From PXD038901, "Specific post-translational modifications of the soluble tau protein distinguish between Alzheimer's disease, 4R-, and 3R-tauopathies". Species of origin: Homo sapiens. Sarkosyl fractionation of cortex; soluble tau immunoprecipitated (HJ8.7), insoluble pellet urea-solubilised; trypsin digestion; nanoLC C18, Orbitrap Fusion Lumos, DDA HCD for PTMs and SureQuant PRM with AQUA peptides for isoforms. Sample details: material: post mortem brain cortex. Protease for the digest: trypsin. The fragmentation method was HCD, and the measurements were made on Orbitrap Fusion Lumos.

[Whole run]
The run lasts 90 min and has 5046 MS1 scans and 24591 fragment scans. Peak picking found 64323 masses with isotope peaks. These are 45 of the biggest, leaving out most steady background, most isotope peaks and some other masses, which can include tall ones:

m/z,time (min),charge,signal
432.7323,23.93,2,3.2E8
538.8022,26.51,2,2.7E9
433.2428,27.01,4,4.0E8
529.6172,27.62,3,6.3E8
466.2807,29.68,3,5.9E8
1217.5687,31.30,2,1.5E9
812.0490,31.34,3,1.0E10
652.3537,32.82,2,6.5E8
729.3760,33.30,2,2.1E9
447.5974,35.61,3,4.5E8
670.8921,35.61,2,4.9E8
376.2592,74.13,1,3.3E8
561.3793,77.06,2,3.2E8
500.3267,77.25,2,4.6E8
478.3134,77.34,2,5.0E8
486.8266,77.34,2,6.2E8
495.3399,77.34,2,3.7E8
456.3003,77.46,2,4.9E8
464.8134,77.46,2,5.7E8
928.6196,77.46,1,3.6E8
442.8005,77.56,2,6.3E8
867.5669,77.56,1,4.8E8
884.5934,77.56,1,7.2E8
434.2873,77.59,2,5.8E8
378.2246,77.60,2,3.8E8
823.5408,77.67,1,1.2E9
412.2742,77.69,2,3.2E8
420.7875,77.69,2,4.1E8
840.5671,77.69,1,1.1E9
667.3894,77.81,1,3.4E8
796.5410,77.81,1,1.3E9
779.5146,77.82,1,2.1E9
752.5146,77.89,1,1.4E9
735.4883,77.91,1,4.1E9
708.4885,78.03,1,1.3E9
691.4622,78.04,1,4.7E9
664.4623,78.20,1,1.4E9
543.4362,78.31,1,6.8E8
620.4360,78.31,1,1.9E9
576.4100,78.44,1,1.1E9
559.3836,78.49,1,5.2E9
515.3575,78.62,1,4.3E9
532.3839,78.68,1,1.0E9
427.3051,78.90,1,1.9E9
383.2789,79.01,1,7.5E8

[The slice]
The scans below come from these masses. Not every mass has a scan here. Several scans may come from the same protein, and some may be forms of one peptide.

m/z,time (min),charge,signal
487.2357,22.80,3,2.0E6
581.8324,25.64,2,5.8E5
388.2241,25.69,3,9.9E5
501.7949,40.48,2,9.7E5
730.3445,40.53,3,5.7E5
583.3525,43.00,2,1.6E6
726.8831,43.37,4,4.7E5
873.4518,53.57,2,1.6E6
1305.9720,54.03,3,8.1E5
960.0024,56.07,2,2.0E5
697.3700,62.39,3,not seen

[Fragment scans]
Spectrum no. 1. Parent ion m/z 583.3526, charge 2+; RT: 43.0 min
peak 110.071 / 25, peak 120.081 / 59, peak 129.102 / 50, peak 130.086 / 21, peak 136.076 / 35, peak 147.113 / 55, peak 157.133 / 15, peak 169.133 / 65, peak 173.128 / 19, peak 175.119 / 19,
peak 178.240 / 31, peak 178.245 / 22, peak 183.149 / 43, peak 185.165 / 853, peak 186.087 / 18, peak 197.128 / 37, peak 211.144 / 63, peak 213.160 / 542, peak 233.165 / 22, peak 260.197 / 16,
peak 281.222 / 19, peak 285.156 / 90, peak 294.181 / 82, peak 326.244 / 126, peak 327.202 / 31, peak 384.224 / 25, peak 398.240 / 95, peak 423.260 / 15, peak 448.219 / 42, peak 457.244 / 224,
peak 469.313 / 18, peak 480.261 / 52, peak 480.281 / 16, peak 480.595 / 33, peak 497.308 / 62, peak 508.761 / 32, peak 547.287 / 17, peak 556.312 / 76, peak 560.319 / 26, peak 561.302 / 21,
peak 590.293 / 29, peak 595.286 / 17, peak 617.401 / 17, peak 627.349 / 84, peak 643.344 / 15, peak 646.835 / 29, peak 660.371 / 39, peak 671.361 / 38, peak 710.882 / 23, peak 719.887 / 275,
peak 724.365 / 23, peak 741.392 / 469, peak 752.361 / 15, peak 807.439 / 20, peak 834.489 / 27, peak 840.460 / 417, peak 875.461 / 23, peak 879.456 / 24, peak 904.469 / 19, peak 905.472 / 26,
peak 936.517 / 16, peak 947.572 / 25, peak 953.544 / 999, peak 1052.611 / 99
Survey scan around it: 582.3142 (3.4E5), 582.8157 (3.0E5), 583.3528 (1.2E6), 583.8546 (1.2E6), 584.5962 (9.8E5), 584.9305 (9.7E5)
Best hit: LVLVNAVYFK
Probability correct: 99%
Other candidates: none found
Protein: Glia-derived nexin (SERPINE2, P07093) (or a close relative)
Annotation:
immonium F 120.081
y1-H2O 129.102
y1-NH3 130.086
immonium Y 136.076
y1 147.113
a2 185.165
int NA 186.087
b2 213.160
int VNA 285.156
y2 294.181
b3 326.244
int LVN 327.202
int VNAV 384.224
int LVNA 398.240
int NAVY 448.219
y3 457.244
y4 556.312
y5 627.349
y6-NH3 724.365
y6 741.392
y7 840.460
y8-NH3 936.517
y8 953.544
y9 1052.611

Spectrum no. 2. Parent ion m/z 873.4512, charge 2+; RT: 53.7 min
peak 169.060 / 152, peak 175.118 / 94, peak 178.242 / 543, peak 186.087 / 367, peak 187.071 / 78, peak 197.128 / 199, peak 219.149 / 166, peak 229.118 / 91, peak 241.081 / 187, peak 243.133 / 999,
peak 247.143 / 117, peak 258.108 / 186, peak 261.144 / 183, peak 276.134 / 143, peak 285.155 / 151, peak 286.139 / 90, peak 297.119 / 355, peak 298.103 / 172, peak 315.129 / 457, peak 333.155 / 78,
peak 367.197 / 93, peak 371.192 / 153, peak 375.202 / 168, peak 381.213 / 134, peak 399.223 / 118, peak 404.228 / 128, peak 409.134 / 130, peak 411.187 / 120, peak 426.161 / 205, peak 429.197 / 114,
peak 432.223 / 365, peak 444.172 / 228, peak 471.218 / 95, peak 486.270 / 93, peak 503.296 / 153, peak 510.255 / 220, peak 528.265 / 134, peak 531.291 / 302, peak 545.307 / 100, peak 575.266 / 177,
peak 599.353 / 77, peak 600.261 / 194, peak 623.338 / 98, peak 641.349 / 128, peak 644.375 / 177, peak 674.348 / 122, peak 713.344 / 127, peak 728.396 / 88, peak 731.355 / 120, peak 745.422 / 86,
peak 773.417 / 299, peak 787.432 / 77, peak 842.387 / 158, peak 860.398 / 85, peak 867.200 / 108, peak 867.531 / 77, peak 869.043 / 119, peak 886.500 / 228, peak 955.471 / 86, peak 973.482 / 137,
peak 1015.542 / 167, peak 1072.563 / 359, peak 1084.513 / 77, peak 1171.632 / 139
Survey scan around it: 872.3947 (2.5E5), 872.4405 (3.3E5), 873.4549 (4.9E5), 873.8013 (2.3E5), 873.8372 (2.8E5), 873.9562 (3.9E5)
Best hit: VFQGVLELEGVEGQEL
Probability correct: 99%
Other candidates: none found
Protein: Agrin (AGRN, O00468)
Annotation:
int EG-H2O 169.060
int QG 186.087
int EG 187.071
a2 219.149
int VE 229.118
y2-H2O 243.133
b2 247.143
int QE 258.108
y2 261.144
int FQ 276.134
int QGV 285.155
int EGV 286.139
int EGQ-H2O 297.119
int EGQ 315.129
int FQG 333.155
y3-H2O 371.192
b3 375.202
int GVLE 399.223
a4 404.228
y4-NH3 429.197
b4 432.223
int EGQE 444.172
a5 503.296
b5 531.291
y5 575.266
b6 644.375
y7-H2O 713.344
y7 731.355
a7 745.422
b7 773.417
y8-H2O 842.387
y8 860.398
b8 886.500
y9-H2O 955.471
y9 973.482
b9 1015.542
b10 1072.563
y10-H2O 1084.513
b11 1171.632

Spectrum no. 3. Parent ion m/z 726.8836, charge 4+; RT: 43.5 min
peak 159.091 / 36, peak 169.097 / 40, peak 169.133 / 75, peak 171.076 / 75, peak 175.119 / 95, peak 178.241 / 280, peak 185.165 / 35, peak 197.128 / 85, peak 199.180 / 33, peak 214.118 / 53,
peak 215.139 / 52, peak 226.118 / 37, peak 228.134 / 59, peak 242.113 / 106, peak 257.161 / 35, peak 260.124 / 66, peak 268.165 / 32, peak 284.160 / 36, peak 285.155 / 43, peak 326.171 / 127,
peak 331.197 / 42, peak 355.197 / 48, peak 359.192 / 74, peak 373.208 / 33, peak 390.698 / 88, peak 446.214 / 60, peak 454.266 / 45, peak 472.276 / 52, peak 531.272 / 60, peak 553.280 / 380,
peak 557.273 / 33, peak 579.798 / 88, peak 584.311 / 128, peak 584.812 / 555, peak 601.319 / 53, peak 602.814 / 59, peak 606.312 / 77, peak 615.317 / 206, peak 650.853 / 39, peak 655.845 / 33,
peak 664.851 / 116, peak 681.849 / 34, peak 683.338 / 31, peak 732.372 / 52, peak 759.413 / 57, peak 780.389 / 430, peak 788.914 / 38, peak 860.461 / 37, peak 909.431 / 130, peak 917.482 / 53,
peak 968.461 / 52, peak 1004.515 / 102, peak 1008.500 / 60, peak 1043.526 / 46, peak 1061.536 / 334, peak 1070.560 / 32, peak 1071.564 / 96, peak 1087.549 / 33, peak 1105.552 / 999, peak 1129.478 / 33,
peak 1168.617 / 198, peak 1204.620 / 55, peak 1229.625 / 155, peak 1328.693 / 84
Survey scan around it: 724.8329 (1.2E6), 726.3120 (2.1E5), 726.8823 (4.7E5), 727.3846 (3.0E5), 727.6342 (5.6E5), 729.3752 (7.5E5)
Best hit: VQLRFDTGSGPAVLTSAVPVEPGQWHR
Probability correct: 99%
Other candidates: none found
Protein: Agrin (AGRN, O00468)
Annotation:
immonium W 159.091
int PA 169.097
int VP-CO 169.133
y1 175.119
int VP 197.128
int LT 215.139
int GPA 226.118
b2 228.134
int SGP 242.113
int TSA 260.124
int PAV 268.165
int PVE 326.171
int SAVP 355.197
int TSAV 359.192
int LTSA 373.208
y6 2+ 390.698
y7-H2O 2+ 446.214
b10 2+ 531.272
y9 2+ 553.280
b11 2+ 579.798
y10 2+ 602.814
b12-H2O 2+ 606.312
b12 2+ 615.317
b13-H2O 2+ 655.845
b13 2+ 664.851
y12 2+ 681.849
y5 683.338
y13 2+ 732.372
b6 759.413
y6 780.389
y14 2+ 788.914
b7 860.461
y7 909.431
b8 917.482
b9 1004.515
y8 1008.500
b10-H2O 1043.526
b10 1061.536
y9-H2O 1087.549
y9 1105.552
y10 1204.620
b12 1229.625
b13 1328.693

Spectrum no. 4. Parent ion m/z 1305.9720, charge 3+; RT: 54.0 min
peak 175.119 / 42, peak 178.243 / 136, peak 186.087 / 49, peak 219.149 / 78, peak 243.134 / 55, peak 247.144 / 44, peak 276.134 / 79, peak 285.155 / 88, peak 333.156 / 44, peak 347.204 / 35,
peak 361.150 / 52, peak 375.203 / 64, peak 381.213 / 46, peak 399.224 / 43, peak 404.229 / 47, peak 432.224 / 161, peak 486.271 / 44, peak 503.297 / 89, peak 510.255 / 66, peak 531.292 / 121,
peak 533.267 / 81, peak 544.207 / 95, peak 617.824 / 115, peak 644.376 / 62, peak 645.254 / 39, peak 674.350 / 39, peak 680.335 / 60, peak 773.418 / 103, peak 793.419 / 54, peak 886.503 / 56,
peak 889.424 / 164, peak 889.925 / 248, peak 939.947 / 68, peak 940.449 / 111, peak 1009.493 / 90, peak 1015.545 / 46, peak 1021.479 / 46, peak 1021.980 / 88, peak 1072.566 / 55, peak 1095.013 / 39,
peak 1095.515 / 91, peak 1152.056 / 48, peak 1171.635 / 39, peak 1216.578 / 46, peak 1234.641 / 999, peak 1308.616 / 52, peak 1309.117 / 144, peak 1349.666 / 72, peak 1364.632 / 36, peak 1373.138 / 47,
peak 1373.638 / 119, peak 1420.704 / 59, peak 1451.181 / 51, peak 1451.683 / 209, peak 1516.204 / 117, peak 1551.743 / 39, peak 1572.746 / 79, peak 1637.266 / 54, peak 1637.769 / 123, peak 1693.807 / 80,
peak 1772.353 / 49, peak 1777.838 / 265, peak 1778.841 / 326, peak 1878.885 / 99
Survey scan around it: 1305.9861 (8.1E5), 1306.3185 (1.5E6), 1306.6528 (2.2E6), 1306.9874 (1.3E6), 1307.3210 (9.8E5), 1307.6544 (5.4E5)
Compared with scan 2, the neutral mass is about 2170.01 Da heavier. The peaks in common include scan 2's b4, b5, b6, b7, b8, b9, b10 and b11.
Best hit: VFQGVLELEGVEGQELFYTPEMADPKSELFGETAR
Probability correct: 99%
Other candidates: none found
Protein: Agrin (AGRN, O00468)
Annotation:
y1 175.119
int QG 186.087
a2 219.149
int LE 243.134
b2 247.144
int FQ 276.134
int QGV 285.155
int FQG 333.156
y3 347.204
b3 375.203
int GVLE 399.224
a4 404.229
b4 432.224
a5 503.297
b5 531.292
y5 533.267
int PEMAD 544.207
y11 2+ 617.824
b6 644.376
y6 680.335
b7 773.418
y7 793.419
b8 886.503
y16 2+ 889.424
y16 2+ isotope 889.925
y17 2+ 939.947
y17 2+ isotope 940.449
y9 1009.493
b9 1015.545
y18 2+ 1021.479
y18 2+ isotope 1021.980
b10 1072.566
y19 2+ 1095.013
y19 2+ isotope 1095.515
b11 1171.635
y11 1234.641
y23 2+ 1308.616
y23 2+ isotope 1309.117
y12 1349.666
y24-NH3 2+ 1364.632
y24 2+ 1373.138
y24 2+ isotope 1373.638
y13 1420.704
y26 2+ 1451.181
y14 1551.743
y16 1777.838
y16 isotope 1778.841
y17 1878.885

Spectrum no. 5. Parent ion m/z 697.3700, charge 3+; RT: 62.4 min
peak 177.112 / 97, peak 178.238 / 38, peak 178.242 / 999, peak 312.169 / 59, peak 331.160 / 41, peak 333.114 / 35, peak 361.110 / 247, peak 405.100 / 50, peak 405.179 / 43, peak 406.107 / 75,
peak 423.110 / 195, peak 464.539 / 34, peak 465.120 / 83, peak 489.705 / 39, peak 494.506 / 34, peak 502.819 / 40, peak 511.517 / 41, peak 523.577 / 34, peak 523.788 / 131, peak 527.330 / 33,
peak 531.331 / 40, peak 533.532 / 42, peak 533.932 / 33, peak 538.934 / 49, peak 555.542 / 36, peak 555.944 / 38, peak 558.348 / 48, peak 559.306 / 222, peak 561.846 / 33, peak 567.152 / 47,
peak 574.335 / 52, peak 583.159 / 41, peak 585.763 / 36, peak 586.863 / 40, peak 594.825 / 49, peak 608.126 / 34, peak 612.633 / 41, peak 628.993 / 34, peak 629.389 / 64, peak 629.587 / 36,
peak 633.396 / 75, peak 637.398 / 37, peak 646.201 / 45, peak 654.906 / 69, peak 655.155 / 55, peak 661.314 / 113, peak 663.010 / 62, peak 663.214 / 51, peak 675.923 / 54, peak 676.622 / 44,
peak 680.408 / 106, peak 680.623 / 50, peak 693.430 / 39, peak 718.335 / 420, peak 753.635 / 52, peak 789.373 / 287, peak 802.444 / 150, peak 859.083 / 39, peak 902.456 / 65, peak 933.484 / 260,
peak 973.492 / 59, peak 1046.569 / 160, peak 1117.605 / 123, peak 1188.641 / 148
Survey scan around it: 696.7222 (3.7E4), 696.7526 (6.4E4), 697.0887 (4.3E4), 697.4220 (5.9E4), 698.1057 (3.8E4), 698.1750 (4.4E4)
Best hit: (-17.03)-QVHLLLDMLAAIAGPENSSK
Probability correct: 90%
Other candidates: none found
Protein: Autophagy-related protein 2 homolog B (ATG2B, Q96BY7)
Annotation:
y6 2+ 331.160
b9 2+ 523.788
b10 2+ 559.306
b5 574.335
b11 2+ 594.825
y6 661.314
y7 718.335
y8 789.373
b7 802.444
y9 902.456
b8 933.484
y10 973.492
b9 1046.569
b10 1117.605
b11 1188.641

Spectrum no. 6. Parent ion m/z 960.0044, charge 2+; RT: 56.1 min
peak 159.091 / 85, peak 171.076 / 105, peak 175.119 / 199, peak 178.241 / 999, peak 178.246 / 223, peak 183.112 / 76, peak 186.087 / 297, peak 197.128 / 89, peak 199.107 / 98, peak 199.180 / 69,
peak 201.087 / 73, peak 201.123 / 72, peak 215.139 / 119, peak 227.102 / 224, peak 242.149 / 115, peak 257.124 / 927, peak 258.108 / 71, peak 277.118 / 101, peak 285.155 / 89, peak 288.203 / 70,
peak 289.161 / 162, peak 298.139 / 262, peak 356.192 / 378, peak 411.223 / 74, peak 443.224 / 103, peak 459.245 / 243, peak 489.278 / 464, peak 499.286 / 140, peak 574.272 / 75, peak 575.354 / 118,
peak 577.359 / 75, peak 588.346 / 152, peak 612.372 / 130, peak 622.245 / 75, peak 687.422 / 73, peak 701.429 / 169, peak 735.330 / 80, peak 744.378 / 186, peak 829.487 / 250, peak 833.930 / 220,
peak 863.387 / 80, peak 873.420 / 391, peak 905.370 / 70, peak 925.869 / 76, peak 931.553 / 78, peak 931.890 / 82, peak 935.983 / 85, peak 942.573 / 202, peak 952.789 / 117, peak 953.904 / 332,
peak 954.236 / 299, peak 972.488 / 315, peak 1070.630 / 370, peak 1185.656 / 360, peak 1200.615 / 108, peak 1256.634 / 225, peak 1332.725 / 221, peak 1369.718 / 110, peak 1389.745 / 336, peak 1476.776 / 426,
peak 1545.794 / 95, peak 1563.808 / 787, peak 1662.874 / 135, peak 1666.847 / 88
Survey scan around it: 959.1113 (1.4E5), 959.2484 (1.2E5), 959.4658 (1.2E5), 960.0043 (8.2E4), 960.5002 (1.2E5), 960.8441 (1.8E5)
Best hit: (+43.01)-AAAVSSGFDGAIQLVSLGGR
Probability correct: 85%
Other candidates: anything else (15%)
Protein: Agrin (AGRN, O00468)
Annotation:
y1 175.119
int SL-H2O 183.112
b2 186.087
int SL 201.123
int IQ 242.149
b3 257.124
y3 289.161
b4 356.192
b5 443.224
y5 489.278
y6 588.346
y7 701.429
y8 829.487
y9 942.573
y11 1070.630
y12 1185.656
y13 1332.725
y14 1389.745
y15 1476.776
y16-H2O 1545.794
y16 1563.808
y17 1662.874

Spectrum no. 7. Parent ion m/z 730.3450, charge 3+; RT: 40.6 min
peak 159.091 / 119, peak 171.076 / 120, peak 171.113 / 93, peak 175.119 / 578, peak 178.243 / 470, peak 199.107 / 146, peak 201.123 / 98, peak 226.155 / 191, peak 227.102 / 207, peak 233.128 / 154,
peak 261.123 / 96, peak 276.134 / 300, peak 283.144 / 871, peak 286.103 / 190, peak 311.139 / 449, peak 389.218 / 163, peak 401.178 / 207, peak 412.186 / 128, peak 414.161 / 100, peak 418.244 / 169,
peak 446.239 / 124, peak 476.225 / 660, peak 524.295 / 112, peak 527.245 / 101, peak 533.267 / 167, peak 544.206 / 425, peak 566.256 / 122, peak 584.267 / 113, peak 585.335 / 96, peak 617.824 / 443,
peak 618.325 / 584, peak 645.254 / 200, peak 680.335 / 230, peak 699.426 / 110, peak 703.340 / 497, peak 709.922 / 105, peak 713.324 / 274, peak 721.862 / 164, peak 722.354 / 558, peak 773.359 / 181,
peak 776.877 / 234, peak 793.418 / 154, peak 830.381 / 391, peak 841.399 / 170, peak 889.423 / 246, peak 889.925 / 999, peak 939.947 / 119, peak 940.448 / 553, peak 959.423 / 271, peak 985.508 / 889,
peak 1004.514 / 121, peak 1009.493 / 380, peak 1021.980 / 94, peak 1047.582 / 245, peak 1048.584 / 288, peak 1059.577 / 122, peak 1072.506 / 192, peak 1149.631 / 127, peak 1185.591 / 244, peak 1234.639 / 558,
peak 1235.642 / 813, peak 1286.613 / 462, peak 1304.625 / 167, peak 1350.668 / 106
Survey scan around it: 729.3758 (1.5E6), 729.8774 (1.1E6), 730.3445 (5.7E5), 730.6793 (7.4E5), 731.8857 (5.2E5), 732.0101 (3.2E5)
Against scan 4, this peptide measures about 1726.88 Da lighter. The peaks in common include that scan's y5, y6, y7, y9, y11, y11 2+, y16 2+ and y17 2+.
Best hit: FYTPEMADPKSELFGETAR
Probability correct: 90%
Other candidates: none found
Protein: Agrin (AGRN, O00468)
Annotation:
y1 175.119
a2 283.144
b2 311.139
b3 412.186
y5 533.267
int PEMAD 544.206
y11 2+ 617.824
y11 2+ isotope 618.325
y6 680.335
y7 793.418
y16 2+ 889.423
y17 2+ 939.947
y9 1009.493
y11 1234.639
y11 isotope 1235.642

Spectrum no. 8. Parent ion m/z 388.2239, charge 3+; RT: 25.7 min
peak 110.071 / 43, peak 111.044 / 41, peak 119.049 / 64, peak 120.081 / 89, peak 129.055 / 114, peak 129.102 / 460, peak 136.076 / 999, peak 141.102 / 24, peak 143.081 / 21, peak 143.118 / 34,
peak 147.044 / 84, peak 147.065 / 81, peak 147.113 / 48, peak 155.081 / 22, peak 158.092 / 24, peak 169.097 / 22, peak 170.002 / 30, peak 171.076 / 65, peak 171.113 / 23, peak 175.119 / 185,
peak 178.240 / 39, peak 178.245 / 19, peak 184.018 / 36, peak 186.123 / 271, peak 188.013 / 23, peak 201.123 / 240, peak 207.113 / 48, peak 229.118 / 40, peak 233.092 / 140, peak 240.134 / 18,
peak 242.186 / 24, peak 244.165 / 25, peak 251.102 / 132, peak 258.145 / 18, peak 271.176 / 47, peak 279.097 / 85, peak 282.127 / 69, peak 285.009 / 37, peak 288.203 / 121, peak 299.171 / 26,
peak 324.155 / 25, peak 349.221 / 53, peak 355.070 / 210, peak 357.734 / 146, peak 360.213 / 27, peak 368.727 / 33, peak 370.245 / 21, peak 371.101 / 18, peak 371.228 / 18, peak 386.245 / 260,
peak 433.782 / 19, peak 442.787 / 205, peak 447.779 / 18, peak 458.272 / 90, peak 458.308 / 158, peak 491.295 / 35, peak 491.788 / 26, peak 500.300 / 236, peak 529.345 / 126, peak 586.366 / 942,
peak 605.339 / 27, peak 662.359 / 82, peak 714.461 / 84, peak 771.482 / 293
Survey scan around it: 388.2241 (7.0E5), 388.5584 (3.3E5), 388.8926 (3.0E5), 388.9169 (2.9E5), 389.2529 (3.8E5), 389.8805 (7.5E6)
Best hit: YDLGKGAAVIR
Probability correct: 99%
Other candidates: none found
Protein: Agrin (AGRN, O00468)
Annotation:
immonium Y 136.076
int AA 143.081
int LG-CO 143.118
y1-NH3 158.092
int LG 171.113
y1 175.119
int GK 186.123
int DL-CO 201.123
int DL 229.118
a2 251.102
y2-NH3 271.176
b2 279.097
y2 288.203
int GAAV 299.171
y7-NH3 2+ 349.221
y7 2+ 357.734
y3-NH3 370.245
y8 2+ 386.245
y9 2+ 442.787
y4 458.308
y10-H2O 2+ 491.295
y10-NH3 2+ 491.788
y10 2+ 500.300
y5 529.345
y6 586.366
y7 714.461
y8 771.482

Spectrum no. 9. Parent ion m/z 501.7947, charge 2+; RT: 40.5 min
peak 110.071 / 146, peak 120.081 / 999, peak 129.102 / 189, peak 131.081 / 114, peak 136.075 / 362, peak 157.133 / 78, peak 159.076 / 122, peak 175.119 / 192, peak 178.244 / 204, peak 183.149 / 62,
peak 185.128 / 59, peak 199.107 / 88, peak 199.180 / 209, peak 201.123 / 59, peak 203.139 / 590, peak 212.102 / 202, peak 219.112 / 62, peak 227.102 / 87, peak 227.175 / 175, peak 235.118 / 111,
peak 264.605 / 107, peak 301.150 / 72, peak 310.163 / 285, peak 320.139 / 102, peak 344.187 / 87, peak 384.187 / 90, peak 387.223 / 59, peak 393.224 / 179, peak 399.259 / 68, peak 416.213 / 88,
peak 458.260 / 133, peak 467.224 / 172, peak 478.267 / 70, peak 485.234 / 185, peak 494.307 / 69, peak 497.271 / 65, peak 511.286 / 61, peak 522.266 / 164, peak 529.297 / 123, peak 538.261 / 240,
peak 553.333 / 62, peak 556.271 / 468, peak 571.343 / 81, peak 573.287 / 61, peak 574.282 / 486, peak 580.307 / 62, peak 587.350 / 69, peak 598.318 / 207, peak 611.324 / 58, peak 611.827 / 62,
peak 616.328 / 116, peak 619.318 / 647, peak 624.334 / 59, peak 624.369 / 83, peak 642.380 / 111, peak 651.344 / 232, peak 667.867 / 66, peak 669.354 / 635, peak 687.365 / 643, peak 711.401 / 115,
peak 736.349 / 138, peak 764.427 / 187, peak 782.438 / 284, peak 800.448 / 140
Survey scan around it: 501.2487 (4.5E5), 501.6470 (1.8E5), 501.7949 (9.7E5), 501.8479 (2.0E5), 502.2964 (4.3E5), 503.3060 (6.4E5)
Best hit: ASAATTAILIA
Probability correct: 99%
Other candidates: none found
Protein: Glia-derived nexin (SERPINE2, P07093)
Annotation:
a2 131.081
b2 159.076
y2-H2O 185.128
y2 203.139
b3-H2O 212.102
b4 301.150
b5-H2O 384.187
int TTAI 387.223
int TAIL 399.259
b6-H2O 485.234
b7-H2O 556.271
b7 574.282
b8-H2O 669.354
b8 687.365
b9-H2O 782.438
b9 800.448

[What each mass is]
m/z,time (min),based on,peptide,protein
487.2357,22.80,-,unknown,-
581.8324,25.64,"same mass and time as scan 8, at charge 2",YDLGKGAAVIR,AGRN
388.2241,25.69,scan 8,YDLGKGAAVIR,AGRN
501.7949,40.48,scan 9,ASAATTAILIA,SERPINE2
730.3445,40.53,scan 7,FYTPEMADPKSELFGETAR,AGRN
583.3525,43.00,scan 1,LVLVNAVYFK,SERPINE2 (or a close relative)
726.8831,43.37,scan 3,VQLRFDTGSGPAVLTSAVPVEPGQWHR,AGRN
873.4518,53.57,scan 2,VFQGVLELEGVEGQEL,AGRN
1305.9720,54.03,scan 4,VFQGVLELEGVEGQELFYTPEMADPKSELFGETAR,AGRN
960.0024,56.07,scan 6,(+43.01)-AAAVSSGFDGAIQLVSLGGR,AGRN
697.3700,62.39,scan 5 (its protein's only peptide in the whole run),(-17.03)-QVHLLLDMLAAIAGPENSSK,ATG2B (rests on one peptide)

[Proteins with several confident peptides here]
- Scans 1 and 9: 2 peptides of Glia-derived nexin (SERPINE2, P07093). These scans cover residues 181-190 and 354-364 of its 398 residues. 1 of the peptides could also come from a close relative.
- Scans 2, 3, 4, 6, 7 and 8: 6 peptides of Agrin (AGRN, O00468). These scans cover residues 1133-1167, 1430-1456, 1704-1714 and 1781-1800 of its 2068 residues.